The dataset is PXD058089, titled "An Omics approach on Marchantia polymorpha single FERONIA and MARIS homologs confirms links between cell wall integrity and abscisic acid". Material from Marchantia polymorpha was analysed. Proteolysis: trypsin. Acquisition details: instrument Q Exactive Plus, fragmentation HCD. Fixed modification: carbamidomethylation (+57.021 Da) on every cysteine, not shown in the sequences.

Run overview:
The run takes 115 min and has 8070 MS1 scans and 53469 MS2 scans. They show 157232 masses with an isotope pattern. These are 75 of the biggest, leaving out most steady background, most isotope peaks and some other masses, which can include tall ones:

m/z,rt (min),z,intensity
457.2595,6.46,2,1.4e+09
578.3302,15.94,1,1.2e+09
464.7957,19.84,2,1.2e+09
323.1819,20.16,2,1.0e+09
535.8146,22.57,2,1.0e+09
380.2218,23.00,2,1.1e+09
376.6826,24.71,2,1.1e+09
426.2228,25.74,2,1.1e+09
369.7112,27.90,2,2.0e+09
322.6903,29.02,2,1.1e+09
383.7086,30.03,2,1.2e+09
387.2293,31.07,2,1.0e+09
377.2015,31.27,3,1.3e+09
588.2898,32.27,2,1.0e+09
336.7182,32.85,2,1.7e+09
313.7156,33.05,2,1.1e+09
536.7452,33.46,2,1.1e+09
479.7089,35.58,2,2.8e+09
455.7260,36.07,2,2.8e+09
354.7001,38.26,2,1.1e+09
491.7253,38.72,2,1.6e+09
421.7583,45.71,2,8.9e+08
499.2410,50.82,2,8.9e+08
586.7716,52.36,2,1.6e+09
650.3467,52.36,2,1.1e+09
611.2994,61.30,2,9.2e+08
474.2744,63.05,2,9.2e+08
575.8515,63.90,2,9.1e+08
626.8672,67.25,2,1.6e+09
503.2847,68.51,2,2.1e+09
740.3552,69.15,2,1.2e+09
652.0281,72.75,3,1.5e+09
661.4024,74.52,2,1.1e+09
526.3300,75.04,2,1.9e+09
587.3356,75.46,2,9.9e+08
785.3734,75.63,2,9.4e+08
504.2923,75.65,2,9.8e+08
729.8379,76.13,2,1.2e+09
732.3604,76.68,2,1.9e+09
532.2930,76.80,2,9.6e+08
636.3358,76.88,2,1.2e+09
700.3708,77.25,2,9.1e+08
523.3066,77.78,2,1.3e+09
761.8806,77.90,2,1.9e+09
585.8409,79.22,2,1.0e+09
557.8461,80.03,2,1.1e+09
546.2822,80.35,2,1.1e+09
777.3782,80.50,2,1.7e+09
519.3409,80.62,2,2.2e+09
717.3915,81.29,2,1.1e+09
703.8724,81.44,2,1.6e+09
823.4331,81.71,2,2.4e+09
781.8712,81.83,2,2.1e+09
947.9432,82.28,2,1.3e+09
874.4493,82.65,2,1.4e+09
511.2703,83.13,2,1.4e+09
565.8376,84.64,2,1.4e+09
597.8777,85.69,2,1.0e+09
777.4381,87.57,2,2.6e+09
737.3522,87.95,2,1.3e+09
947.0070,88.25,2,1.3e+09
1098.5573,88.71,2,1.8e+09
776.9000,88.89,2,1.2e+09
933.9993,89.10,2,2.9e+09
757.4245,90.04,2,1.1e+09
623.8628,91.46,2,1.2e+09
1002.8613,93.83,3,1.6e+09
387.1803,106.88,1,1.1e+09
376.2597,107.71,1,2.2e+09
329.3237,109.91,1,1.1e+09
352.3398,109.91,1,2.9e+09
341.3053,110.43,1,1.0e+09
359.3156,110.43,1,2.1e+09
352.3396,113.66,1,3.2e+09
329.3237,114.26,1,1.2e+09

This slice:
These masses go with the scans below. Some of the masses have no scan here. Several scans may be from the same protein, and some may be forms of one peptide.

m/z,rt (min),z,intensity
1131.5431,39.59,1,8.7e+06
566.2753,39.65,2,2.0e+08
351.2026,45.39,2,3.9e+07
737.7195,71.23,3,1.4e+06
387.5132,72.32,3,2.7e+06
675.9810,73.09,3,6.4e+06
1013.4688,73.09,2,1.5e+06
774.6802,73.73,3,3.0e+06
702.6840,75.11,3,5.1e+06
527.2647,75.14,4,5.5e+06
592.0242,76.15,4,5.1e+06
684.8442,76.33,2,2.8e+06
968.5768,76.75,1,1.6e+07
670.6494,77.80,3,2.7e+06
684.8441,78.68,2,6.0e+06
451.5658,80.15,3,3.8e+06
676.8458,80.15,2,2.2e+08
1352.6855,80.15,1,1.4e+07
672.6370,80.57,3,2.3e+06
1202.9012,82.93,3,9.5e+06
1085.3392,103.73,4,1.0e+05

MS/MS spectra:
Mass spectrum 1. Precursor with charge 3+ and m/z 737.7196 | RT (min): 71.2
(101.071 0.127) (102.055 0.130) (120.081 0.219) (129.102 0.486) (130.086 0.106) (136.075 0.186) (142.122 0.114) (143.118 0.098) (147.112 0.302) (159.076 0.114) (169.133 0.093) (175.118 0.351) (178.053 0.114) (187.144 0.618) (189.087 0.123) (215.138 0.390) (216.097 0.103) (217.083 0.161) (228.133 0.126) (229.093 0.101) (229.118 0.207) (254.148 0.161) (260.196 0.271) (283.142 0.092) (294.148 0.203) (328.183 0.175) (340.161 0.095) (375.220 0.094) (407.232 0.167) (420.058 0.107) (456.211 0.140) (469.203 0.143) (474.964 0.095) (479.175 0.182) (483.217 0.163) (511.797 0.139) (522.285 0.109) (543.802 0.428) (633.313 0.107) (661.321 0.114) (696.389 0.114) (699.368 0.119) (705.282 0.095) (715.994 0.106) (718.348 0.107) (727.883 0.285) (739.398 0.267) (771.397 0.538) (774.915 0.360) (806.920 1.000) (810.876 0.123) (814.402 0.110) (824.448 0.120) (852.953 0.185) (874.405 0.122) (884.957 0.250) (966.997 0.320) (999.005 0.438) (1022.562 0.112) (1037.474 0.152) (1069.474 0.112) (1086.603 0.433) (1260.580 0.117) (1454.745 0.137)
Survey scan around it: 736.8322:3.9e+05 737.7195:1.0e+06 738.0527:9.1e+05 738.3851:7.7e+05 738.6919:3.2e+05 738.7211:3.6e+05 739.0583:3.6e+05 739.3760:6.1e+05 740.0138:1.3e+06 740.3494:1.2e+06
Assignments:
806.920 y15^2
187.144 a2
771.397 y14^2
129.102 y1-H2O
999.005 y20^2
1086.603 y9
543.802 y9^2
215.138 b2
774.915 y15-CH4SO^2
147.112 y1
727.883 y13^2
739.398 y14-CH4SO^2
884.957 y17^2
294.148 y2
407.232 y3
483.217 b6-NH3
254.148 b3-H2O
511.797 y9-CH4SO^2
1454.745 y13
102.055 immonium E
228.133 internal GVA
699.368 y12^2
159.076 internal TG
814.402 b10
130.086 y1-NH3
216.097 internal TGG
229.093 internal GGN
Candidate: ITGGNGVASGPVDPSRLPEIM(ox)K
How sure: 0.90
Competing matches: -
Source protein: Urease (MARPO_0026s0042, A0A2R6XAR1)

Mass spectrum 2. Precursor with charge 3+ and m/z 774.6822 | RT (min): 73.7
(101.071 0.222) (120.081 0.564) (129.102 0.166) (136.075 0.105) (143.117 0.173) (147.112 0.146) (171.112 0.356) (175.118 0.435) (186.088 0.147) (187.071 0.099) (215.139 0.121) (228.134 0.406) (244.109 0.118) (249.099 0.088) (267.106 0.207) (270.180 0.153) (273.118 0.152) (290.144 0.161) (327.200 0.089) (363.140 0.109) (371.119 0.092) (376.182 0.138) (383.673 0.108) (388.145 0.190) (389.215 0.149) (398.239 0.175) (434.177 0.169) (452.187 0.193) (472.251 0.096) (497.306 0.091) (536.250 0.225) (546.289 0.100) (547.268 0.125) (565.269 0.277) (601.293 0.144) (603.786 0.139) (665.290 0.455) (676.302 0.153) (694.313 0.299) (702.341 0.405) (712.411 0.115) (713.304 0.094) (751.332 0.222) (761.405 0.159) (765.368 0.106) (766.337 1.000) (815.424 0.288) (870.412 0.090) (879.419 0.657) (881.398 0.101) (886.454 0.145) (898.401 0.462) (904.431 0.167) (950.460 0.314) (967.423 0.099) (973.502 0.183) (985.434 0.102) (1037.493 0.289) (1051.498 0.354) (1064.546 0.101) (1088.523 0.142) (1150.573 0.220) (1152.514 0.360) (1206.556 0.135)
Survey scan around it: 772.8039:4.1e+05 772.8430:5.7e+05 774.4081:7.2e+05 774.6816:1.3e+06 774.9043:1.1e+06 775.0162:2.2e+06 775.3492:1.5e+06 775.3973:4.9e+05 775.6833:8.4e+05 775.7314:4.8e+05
Assignments:
766.337 y6
879.419 y7
120.081 immonium F
898.401 b8
665.290 y5
175.118 y1
702.341 y6-CH4SO
1152.514 y10
950.460 y8
694.313 b6
1037.493 y9
815.424 y7-CH4SO
565.269 b5
536.250 y4
751.332 b7
101.071 immonium Q
267.106 b2
452.187 b4
388.145 internal SGQD
434.177 b4-H2O
290.144 y2
676.302 b6-H2O
273.118 y2-NH3
389.215 y3
186.088 internal NA
886.454 y8-CH4SO
601.293 y5-CH4SO
1088.523 y10-CH4SO
547.268 b5-H2O
215.139 internal LT
363.140 b3-H2O
383.673 y6^2
985.434 b9
967.423 b18^2
187.071 internal EG
472.251 y4-CH4SO
713.304 b14-H2O^2
870.412 a8
249.099 b2-H2O
Candidate: EHNALEGFSGQDSALTEM(ox)VDR
How sure: 0.99
Competing matches: -
Source protein: Urease (MARPO_0026s0042, A0A2R6XAR1)
Probable second peptide in the scan: AVVQVFEGTAGIDNK, 2+, precursor 774.41. Ions: y1 147.112, b2 171.112, b3 270.180, y3 376.182, b4 398.239, b5 497.306, y5 546.289, y9 904.431, y10 1051.498, y11 1150.573

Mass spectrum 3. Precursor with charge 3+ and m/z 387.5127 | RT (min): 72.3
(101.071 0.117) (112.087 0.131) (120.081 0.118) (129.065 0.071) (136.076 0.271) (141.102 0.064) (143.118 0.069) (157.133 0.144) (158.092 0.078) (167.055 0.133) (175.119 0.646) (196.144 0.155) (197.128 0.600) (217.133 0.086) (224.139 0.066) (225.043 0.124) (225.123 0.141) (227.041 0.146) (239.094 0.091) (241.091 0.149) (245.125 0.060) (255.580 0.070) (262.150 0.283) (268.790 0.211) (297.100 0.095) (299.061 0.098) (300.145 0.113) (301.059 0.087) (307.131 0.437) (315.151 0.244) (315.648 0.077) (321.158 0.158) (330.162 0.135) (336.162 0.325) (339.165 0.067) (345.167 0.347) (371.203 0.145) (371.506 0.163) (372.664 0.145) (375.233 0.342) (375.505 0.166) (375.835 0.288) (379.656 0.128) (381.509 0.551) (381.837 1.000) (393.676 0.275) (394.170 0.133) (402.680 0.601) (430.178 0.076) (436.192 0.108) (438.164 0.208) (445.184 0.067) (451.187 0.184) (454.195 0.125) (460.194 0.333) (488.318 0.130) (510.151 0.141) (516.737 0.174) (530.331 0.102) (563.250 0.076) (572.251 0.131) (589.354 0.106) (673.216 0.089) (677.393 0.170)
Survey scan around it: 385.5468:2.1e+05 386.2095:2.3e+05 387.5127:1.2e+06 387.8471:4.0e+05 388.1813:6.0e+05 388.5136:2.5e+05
Assignments:
381.837 prec-NH3^3
175.119 y1
402.680 y6^2
381.509 prec-H2O^3
307.131 y7^3
375.233 y3
460.194 y7^2
262.150 y2
393.676 y6-H2O^2
136.076 immonium Y
268.790 y6^3
451.187 y7-H2O^2
516.737 y8^2
510.151 b4
225.123 b2-NH3
394.170 y6-NH3^2
112.087 immonium R-NH3
488.318 y4
101.071 a1
673.216 b5
158.092 y1-NH3
339.165 b3-H2O
224.139 b2-H2O
245.125 y2-NH3
Candidate: QLDDYLLSR plus a calcium ion in place of two protons (+37.947 Da), site not determined
How sure: 0.90
Competing matches: -
Source protein: Translation elongation factor EF1B beta/delta subunit guanine nucleotide exchange domain-containing protein (MARPO_0064s0033, A0A2R6WR75)

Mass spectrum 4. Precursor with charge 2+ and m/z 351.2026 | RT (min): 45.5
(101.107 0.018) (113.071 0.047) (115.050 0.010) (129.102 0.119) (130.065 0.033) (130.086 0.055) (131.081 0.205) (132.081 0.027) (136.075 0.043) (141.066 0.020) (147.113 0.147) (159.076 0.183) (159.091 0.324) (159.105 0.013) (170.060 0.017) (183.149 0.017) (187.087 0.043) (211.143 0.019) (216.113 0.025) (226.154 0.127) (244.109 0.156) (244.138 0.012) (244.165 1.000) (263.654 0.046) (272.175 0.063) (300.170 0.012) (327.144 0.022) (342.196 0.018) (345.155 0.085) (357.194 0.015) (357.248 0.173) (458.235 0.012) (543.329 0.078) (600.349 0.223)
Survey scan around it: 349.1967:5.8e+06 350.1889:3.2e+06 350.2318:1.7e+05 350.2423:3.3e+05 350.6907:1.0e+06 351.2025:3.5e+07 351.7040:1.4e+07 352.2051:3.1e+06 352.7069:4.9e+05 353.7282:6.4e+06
Assignments: -
Candidate: unknown

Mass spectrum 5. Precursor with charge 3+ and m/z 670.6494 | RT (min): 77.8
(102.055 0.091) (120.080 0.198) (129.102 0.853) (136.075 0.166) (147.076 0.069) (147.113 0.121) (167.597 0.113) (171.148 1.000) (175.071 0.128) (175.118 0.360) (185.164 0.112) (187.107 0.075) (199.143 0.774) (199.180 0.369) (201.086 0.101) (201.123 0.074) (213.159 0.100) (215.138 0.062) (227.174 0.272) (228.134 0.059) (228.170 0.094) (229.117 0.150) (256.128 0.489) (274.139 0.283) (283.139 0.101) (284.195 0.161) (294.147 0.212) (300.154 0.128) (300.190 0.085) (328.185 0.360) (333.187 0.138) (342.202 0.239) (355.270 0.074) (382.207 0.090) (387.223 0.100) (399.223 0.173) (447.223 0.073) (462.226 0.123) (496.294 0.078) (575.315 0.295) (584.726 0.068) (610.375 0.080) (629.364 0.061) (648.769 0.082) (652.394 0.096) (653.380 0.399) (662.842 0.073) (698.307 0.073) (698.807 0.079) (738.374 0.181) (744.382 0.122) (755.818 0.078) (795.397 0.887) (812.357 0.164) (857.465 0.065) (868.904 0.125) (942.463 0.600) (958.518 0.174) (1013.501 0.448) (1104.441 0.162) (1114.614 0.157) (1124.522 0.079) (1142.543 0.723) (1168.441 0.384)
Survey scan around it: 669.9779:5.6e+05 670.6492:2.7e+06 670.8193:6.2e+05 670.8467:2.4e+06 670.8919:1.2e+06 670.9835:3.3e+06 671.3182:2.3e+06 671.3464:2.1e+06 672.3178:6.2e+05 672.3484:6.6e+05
Assignments:
129.102 y1-H2O
256.128 b3-H2O
1168.441 y9
274.139 b3
294.147 y2
812.357 y13^2
1104.441 y9-CH4SO
175.071 b2
868.904 y14^2
147.113 y1
387.223 b4
102.055 immonium E
648.769 y10^2
698.807 y11^2+i
755.818 y12^2
698.307 y11^2
147.076 a2
584.726 y9^2
Candidate: SSVLLDVKPW(ox)DDETDM(ox)K
How sure: 0.65
Competing matches: -
Source protein: Translation elongation factor EF1B beta/delta subunit guanine nucleotide exchange domain-containing protein (MARPO_0064s0033, A0A2R6WR75), if the peptide is right

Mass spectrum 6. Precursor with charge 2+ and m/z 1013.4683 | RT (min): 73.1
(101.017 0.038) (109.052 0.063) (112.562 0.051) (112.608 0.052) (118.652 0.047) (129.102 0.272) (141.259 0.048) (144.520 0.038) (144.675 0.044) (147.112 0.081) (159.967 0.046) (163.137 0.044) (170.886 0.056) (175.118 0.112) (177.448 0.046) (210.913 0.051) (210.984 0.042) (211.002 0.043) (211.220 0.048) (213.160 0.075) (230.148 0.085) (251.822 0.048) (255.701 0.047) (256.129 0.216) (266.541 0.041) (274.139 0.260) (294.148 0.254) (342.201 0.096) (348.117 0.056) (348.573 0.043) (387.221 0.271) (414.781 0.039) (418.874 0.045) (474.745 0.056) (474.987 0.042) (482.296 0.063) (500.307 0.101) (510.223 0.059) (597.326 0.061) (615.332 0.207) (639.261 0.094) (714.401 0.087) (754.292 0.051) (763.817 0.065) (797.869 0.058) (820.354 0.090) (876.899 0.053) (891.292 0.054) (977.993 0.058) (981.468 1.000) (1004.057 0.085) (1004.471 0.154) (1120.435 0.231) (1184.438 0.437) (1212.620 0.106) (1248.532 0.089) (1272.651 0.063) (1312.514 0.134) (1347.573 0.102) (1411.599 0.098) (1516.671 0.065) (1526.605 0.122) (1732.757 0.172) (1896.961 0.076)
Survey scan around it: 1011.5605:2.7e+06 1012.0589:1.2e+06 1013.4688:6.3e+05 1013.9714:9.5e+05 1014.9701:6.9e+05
Assignments:
981.468 prec-CH4SO^2
1184.438 y9
129.102 y1-H2O
387.221 b4
274.139 b3
294.148 y2
1120.435 y9-CH4SO
256.129 b3-H2O
615.332 b6
1004.471 prec-H2O^2
500.307 b5
1411.599 y11
342.201 internal LLD
639.261 y5
820.354 y13^2
1248.532 y10-CH4SO
714.401 b7
230.148 y2-CH4SO
147.112 y1
213.160 internal VL
763.817 y12^2
1272.651 b11
482.296 b5-H2O
597.326 b6-H2O
510.223 y4
876.899 y14^2
754.292 y6
Candidate: SSVLLDVKPW(diox)DDETDM(ox)K
How sure: 0.85
Competing matches: -
Source protein: Translation elongation factor EF1B beta/delta subunit guanine nucleotide exchange domain-containing protein (MARPO_0064s0033, A0A2R6WR75)

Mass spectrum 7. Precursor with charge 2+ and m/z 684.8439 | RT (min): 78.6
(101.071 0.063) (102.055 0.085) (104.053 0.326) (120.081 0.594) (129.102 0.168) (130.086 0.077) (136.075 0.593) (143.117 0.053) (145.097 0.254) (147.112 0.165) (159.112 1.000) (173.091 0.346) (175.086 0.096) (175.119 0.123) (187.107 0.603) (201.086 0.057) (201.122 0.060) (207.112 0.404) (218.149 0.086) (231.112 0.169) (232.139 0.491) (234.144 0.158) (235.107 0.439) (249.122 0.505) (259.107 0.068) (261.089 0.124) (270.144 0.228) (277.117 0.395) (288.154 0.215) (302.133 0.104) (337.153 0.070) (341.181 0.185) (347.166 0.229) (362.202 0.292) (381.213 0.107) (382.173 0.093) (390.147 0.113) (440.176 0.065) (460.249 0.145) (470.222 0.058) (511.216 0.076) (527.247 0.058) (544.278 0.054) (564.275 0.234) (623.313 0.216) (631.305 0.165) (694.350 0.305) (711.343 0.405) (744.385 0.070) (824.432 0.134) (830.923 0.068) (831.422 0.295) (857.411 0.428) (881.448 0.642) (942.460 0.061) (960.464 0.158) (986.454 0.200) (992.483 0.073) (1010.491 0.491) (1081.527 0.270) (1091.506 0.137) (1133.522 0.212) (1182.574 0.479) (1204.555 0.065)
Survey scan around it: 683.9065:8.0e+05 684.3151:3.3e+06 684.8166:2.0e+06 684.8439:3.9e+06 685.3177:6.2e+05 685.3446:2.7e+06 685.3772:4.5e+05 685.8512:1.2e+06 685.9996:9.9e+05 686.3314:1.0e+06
Assignments:
159.112 a2
881.448 y8
187.107 b2
120.081 immonium F
1010.491 y9
1182.574 y11
711.343 y6
173.091 internal TA
362.202 y4
1081.527 y10
145.097 internal TA-CO
564.275 y5
347.166 y6-H2O^2
270.144 b3-H2O
288.154 b3
341.181 b4-H2O
129.102 y1-H2O
147.112 y1
234.144 y2
824.432 y7
302.133 internal TAE
102.055 immonium E
130.086 y1-NH3
992.483 y9-H2O
1204.555 b12-H2O
201.122 internal VT
470.222 b5-H2O
527.247 b6-H2O
201.086 internal AE
Candidate: SVTAEGLFW(ox)GASK
How sure: 0.90
Competing matches: -
Source protein: Translation elongation factor EF1B beta/delta subunit guanine nucleotide exchange domain-containing protein (MARPO_0064s0033, A0A2R6WR75)

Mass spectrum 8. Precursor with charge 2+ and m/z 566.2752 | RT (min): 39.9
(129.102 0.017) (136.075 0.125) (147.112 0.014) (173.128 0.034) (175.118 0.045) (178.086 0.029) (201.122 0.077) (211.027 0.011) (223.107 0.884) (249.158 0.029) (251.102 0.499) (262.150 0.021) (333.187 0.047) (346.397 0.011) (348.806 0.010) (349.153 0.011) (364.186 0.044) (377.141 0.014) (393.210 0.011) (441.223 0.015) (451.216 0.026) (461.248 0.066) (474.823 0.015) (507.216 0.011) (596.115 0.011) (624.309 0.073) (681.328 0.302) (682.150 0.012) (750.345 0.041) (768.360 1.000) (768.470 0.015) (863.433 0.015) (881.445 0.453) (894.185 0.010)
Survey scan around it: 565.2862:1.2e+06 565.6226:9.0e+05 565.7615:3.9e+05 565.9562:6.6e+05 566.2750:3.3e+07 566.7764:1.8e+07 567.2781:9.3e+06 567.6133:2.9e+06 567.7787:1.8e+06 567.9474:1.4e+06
Assignments:
768.360 y7
223.107 a2
251.102 b2
881.445 y8
681.328 y6
136.075 immonium Y
201.122 internal IS
624.309 y5
461.248 y4
333.187 y3
175.118 y1
364.186 b3
750.345 y7-H2O
173.128 internal IS-CO
451.216 b4
262.150 y2
863.433 y8-H2O
441.223 y8^2
Candidate: SYISGYQASR
How sure: 0.99
Competing matches: -
Source protein: Translation elongation factor EF1B beta/delta subunit guanine nucleotide exchange domain-containing protein (MARPO_0064s0033, A0A2R6WR75)

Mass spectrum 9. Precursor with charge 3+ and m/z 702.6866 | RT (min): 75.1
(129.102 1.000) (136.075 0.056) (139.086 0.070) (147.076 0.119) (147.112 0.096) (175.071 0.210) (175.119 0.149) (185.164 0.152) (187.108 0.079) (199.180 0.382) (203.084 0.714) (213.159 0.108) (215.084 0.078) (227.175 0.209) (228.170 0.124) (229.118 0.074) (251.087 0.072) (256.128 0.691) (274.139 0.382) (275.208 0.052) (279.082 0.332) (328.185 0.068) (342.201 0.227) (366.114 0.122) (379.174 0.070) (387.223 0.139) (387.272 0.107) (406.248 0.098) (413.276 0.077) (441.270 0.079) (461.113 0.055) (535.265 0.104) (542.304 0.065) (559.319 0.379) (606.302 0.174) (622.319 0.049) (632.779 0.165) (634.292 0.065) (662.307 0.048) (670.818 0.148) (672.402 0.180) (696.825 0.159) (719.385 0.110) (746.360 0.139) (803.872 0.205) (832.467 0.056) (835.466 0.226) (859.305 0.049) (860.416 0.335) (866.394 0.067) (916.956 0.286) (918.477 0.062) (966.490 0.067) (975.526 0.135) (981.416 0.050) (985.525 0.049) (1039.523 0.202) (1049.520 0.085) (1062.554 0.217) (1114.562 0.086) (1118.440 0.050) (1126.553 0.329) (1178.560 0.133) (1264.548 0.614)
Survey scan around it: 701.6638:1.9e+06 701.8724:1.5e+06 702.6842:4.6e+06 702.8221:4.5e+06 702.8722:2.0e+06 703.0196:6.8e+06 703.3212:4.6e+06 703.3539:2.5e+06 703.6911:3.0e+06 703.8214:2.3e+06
Against scan 6, the neutral mass is about 80.12 Da heavier. The peaks in common include that scan's b3, b4 and y1. Shifted by that mass, divided by the ion's charge: that scan's y9 to 1264.548 (y10 here), y12^2 to 803.872 (y13^2 here), y13^2 to 860.416 (y14^2 here), y14^2 to 916.956 (y15^2 here).
Assignments:
129.102 y1-H2O
256.128 b3-H2O
1264.548 y10
274.139 b3
860.416 y14^2
916.956 y15^2
342.201 internal LLD
175.071 b2
803.872 y13^2
632.779 y10^2
696.825 y11^2
746.360 y12^2
387.223 b4
147.076 a2
406.248 y3
147.112 y1
441.270 internal VLLD
413.276 internal SVLL
328.185 internal LDV
966.490 y16^2
866.394 y7
275.208 y2
981.416 y8
622.319 y5
Candidate: SSVLLDVKPWDDETDMKK
How sure: 0.99
Competing matches: -
Source protein: Translation elongation factor EF1B beta/delta subunit guanine nucleotide exchange domain-containing protein (MARPO_0064s0033, A0A2R6WR75)

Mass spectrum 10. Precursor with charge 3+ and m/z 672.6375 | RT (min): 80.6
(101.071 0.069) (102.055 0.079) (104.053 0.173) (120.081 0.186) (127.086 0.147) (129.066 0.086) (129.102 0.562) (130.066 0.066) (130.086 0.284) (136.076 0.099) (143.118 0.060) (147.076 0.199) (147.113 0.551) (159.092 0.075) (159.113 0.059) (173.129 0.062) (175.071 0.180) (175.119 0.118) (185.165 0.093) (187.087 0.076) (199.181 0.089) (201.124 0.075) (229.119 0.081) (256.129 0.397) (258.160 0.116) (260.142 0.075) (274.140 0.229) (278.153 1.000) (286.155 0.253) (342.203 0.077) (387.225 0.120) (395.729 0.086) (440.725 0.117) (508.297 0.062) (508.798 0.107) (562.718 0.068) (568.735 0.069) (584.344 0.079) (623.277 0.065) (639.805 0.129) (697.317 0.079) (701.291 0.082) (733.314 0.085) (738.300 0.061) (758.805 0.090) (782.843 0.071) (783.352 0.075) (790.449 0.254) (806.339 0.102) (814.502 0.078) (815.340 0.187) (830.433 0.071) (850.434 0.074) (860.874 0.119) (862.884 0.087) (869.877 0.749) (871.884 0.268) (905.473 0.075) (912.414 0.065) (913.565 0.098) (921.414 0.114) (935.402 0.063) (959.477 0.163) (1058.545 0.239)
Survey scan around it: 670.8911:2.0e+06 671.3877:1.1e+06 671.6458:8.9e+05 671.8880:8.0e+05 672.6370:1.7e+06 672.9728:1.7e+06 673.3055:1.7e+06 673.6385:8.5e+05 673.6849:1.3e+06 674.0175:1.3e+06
Against scan 9, the neutral mass is about 90.15 Da lighter. Recurring here: that scan's b2, b3, b4 and y1. Shifted by that mass, divided by the ion's charge: scan 9's y13^2 to 758.805 (y12^2 here), y14^2 to 815.340 (y13^2 here), y15^2 to 871.884 (y14^2 here), y16^2 to 921.414 (y15^2 here).
Assignments:
278.153 y2
869.877 b15^2
129.102 y1-H2O
147.113 y1
256.129 b3-H2O
130.086 y1-NH3
871.884 y14^2
274.140 b3
147.076 a2
815.340 y13^2
175.071 b2
104.053 immonium M
959.477 b9-H2O
639.805 b11^2
387.225 b4
860.874 b15-H2O^2
440.725 b8^2
921.414 y15^2
806.339 y13-H2O^2
758.805 y12^2
862.884 y14-H2O^2
102.055 immonium E
697.317 b12^2
159.092 immonium W
260.142 y2-H2O
568.735 y9^2
623.277 y5
912.414 y15-H2O^2
935.402 b16^2
738.300 y6
Candidate: SSVLLDVKPWDDETDMK with a calcium ion in place of two protons (+37.947 Da); the site is not settled
How sure: 0.90
Competing matches: -
Source protein: Translation elongation factor EF1B beta/delta subunit guanine nucleotide exchange domain-containing protein (MARPO_0064s0033, A0A2R6WR75)

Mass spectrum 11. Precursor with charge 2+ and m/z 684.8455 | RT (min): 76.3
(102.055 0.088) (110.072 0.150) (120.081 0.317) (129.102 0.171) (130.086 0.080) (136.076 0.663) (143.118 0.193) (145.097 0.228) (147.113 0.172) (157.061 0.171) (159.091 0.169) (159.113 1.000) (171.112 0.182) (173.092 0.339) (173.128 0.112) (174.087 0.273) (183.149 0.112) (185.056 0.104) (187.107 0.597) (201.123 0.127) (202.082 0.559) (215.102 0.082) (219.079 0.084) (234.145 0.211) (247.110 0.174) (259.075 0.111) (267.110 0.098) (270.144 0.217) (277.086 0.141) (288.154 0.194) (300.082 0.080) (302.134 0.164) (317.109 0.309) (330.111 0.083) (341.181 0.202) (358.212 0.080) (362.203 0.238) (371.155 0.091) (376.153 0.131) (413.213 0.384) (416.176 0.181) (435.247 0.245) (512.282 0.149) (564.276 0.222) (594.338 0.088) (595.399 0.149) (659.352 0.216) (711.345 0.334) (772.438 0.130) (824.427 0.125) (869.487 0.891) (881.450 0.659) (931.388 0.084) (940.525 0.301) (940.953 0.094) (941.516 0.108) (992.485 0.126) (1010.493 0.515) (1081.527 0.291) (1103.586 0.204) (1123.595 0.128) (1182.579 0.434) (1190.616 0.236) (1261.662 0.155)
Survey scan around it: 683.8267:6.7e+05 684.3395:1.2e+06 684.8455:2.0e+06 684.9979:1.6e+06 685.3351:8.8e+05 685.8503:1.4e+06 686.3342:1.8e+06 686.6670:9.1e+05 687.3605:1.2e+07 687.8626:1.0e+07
Same precursor as scan 7, but 2 min earlier. The peaks in common include that scan's y4, y5, y6, y7, y8, y9, y10 and y11.
Assignments:
159.113 a2
881.450 y8
187.107 b2
1010.493 y9
1182.579 y11
173.092 internal TA
711.345 y6
120.081 immonium F
1081.527 y10
362.203 y4
145.097 internal TA-CO
564.276 y5
270.144 b3-H2O
234.145 y2
341.181 b4-H2O
288.154 b3
143.118 internal GL-CO
171.112 internal GL
147.113 y1
129.102 y1-H2O
159.091 immonium W
302.134 internal TAE
201.123 internal VT
992.485 y9-H2O
824.427 y7
173.128 internal VT-CO
102.055 immonium E
130.086 y1-NH3
Candidate: SVTAEGLFW(ox)GASK
How sure: 0.90
Competing matches: -
Source protein: Translation elongation factor EF1B beta/delta subunit guanine nucleotide exchange domain-containing protein (MARPO_0064s0033, A0A2R6WR75)

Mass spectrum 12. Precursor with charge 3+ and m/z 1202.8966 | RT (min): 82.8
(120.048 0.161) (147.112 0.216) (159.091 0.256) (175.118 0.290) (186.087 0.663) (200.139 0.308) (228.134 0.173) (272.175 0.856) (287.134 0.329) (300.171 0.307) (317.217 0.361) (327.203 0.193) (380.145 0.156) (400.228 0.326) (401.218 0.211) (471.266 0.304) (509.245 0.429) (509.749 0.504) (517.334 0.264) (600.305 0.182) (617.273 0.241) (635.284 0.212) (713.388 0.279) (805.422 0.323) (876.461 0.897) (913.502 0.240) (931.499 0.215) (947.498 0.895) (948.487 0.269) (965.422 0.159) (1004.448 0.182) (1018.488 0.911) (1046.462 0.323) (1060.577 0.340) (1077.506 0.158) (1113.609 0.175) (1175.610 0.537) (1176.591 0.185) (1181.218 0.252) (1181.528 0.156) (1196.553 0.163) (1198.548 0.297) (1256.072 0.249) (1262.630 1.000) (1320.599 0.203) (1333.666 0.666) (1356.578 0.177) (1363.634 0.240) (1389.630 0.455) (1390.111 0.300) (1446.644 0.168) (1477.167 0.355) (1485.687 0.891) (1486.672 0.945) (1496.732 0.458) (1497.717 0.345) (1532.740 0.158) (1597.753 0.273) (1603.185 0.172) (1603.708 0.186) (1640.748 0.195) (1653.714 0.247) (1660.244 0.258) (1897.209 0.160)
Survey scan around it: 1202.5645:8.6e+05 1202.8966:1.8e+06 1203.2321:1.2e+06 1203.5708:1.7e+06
Assignments:
1262.630 y12
876.461 y8
947.498 y9
1333.666 y13
186.087 b2
1175.610 y11
1496.732 y14
317.217 y3
1060.577 y10
287.134 b3
1046.462 b21-NH3^2
805.422 y7
517.334 y5
1363.634 b13
147.112 y1
1320.599 b26-H2O^2
327.203 internal VLN
1004.448 b20^2
1196.553 prec-NH3^3
Candidate: GQTPVLNLAGHCDPASGTCATYASDIAACQSLGIK as its M+2 isotope
How sure: 0.85
Competing matches: -
Source protein: chitinase (AXG93_4009s1010, A0A176W3J8)

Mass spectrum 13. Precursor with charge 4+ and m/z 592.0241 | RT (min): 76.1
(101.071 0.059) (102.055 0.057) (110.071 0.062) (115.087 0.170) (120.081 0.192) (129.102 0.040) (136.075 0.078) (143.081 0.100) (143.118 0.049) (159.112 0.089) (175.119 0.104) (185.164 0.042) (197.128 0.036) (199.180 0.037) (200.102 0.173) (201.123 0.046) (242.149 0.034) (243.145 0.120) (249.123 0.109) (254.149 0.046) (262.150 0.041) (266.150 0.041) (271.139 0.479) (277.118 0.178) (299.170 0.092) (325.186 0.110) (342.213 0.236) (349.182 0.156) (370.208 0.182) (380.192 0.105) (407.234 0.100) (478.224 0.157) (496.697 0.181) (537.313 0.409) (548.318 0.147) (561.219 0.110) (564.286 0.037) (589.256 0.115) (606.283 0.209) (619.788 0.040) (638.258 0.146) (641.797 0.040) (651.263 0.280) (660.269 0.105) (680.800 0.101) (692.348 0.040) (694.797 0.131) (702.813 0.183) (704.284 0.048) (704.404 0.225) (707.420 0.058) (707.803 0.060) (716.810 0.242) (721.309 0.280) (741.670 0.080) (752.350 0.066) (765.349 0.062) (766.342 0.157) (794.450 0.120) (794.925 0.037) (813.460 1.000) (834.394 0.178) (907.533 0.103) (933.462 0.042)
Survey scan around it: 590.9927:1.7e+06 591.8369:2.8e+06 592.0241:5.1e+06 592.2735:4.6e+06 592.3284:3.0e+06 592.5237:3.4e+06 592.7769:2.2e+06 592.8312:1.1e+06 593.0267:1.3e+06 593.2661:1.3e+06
Assignments: -
Candidate: none found

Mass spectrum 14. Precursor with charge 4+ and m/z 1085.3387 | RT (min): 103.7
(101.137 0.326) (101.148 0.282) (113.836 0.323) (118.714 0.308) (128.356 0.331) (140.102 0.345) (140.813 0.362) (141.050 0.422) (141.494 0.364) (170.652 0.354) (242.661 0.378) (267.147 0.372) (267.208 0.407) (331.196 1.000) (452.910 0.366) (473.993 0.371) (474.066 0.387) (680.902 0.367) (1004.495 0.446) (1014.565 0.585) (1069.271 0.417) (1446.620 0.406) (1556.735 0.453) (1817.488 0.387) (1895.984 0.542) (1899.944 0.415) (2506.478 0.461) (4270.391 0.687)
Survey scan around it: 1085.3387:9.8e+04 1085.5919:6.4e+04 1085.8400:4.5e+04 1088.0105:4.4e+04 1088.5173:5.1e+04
Assignments: -
Candidate: no peptide assigned

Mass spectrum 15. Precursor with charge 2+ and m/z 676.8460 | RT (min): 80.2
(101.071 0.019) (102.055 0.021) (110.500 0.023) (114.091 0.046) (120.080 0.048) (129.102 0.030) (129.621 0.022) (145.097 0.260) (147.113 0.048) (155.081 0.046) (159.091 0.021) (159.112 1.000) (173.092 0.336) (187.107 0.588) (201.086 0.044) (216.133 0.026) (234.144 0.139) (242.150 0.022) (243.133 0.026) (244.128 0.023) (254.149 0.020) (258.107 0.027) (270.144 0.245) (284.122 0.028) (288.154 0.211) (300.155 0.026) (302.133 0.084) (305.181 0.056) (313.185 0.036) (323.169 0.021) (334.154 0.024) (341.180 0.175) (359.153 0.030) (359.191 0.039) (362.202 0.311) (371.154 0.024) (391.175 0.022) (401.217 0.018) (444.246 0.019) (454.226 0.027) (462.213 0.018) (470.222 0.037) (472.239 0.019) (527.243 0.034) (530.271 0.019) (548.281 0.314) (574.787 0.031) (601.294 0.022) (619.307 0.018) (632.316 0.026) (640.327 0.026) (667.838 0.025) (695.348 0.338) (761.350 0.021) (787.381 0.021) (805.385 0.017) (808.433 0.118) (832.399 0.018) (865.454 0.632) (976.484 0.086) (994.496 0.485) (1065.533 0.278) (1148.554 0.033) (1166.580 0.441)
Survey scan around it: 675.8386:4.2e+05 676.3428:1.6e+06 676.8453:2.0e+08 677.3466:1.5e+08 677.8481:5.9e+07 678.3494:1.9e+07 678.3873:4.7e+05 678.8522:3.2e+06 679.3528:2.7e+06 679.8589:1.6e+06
Against scan 7, the neutral mass is about 16.00 Da lighter. The peaks in common include scan 7's b2, b3, y1, y2 and y4. Moved by the same mass: that scan's y5 to 548.281, y6 to 695.348, y7 to 808.433, y8 to 865.454, y9 to 994.496.
Assignments:
159.112 a2
865.454 y8
187.107 b2
994.496 y9
1166.580 y11
695.348 y6
173.092 internal TA
548.281 y5
362.202 y4
1065.533 y10
145.097 internal TA-CO
270.144 b3-H2O
288.154 b3
341.180 b4-H2O
234.144 y2
808.433 y7
976.484 y9-H2O
302.133 internal TAE
305.181 y3
147.113 y1
120.080 immonium F
155.081 internal TA-H2O
201.086 internal AE
359.191 b4
470.222 b5-H2O
527.243 b6-H2O
574.787 y11-H2O^2
129.102 y1-H2O
359.153 internal TAEG
284.122 internal TAE-H2O
258.107 internal AEG
640.327 b7-H2O
300.155 internal EGL
216.133 y2-H2O
667.838 prec-H2O^2
334.154 internal FW
391.175 internal FWG
159.091 immonium W
102.055 immonium E
530.271 y5-H2O
462.213 internal FWGA
Candidate: SVTAEGLFWGASK
How sure: 0.99
Competing matches: -
Source protein: Translation elongation factor EF1B beta/delta subunit guanine nucleotide exchange domain-containing protein (MARPO_0064s0033, A0A2R6WR75)

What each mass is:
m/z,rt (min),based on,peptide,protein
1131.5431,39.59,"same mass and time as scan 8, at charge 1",SYISGYQASR,Translation elongation factor EF1B beta/delta subunit guanine nucleotide exchange domain-containing protein (A0A2R6WR75)
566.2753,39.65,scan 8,SYISGYQASR,Translation elongation factor EF1B beta/delta subunit guanine nucleotide exchange domain-containing protein (A0A2R6WR75)
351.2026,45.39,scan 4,unknown,-
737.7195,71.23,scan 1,ITGGNGVASGPVDPSRLPEIM(ox)K,Urease (A0A2R6XAR1)
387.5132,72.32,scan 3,QLDDYLLSR with a calcium ion in place of two protons (+37.947 Da); the site is not settled,Translation elongation factor EF1B beta/delta subunit guanine nucleotide exchange domain-containing protein (A0A2R6WR75)
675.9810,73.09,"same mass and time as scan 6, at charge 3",SSVLLDVKPW(diox)DDETDM(ox)K,Translation elongation factor EF1B beta/delta subunit guanine nucleotide exchange domain-containing protein (A0A2R6WR75)
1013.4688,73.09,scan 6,SSVLLDVKPW(diox)DDETDM(ox)K,Translation elongation factor EF1B beta/delta subunit guanine nucleotide exchange domain-containing protein (A0A2R6WR75)
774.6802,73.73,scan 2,EHNALEGFSGQDSALTEM(ox)VDR,Urease (A0A2R6XAR1)
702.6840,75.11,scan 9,SSVLLDVKPWDDETDMKK,Translation elongation factor EF1B beta/delta subunit guanine nucleotide exchange domain-containing protein (A0A2R6WR75)
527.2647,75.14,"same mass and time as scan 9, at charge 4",SSVLLDVKPWDDETDMKK,Translation elongation factor EF1B beta/delta subunit guanine nucleotide exchange domain-containing protein (A0A2R6WR75)
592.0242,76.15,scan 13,unknown,-
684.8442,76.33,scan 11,SVTAEGLFW(ox)GASK,Translation elongation factor EF1B beta/delta subunit guanine nucleotide exchange domain-containing protein (A0A2R6WR75)
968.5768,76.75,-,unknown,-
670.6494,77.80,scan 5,SSVLLDVKPW(ox)DDETDM(ox)K (uncertain),"Translation elongation factor EF1B beta/delta subunit guanine nucleotide exchange domain-containing protein (A0A2R6WR75), if the peptide is right"
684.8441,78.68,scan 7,SVTAEGLFW(ox)GASK,Translation elongation factor EF1B beta/delta subunit guanine nucleotide exchange domain-containing protein (A0A2R6WR75)
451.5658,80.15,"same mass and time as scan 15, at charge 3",SVTAEGLFWGASK,Translation elongation factor EF1B beta/delta subunit guanine nucleotide exchange domain-containing protein (A0A2R6WR75)
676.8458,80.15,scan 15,SVTAEGLFWGASK,Translation elongation factor EF1B beta/delta subunit guanine nucleotide exchange domain-containing protein (A0A2R6WR75)
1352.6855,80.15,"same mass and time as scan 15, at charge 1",SVTAEGLFWGASK,Translation elongation factor EF1B beta/delta subunit guanine nucleotide exchange domain-containing protein (A0A2R6WR75)
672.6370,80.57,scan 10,"SSVLLDVKPWDDETDMK plus a calcium ion in place of two protons (+37.947 Da), site not determined",Translation elongation factor EF1B beta/delta subunit guanine nucleotide exchange domain-containing protein (A0A2R6WR75)
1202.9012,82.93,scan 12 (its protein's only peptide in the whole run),GQTPVLNLAGHCDPASGTCATYASDIAACQSLGIK as its M+2 isotope,chitinase (A0A176W3J8) (rests on one peptide)
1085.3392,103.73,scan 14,unknown,-

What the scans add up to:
- Scans 1 and 2: 2 peptides of Urease (MARPO_0026s0042, A0A2R6XAR1). These scans cover residues 225-246 and 258-278 of its 843 residues.
- Scans 3, 6, 7, 8, 9, 10, 11 and 15: 5 peptides of Translation elongation factor EF1B beta/delta subunit guanine nucleotide exchange domain-containing protein (MARPO_0064s0033, A0A2R6WR75). These scans cover residues 16-34, 156-173 and 180-192 of its 244 residues. Scan 5 may belong here too.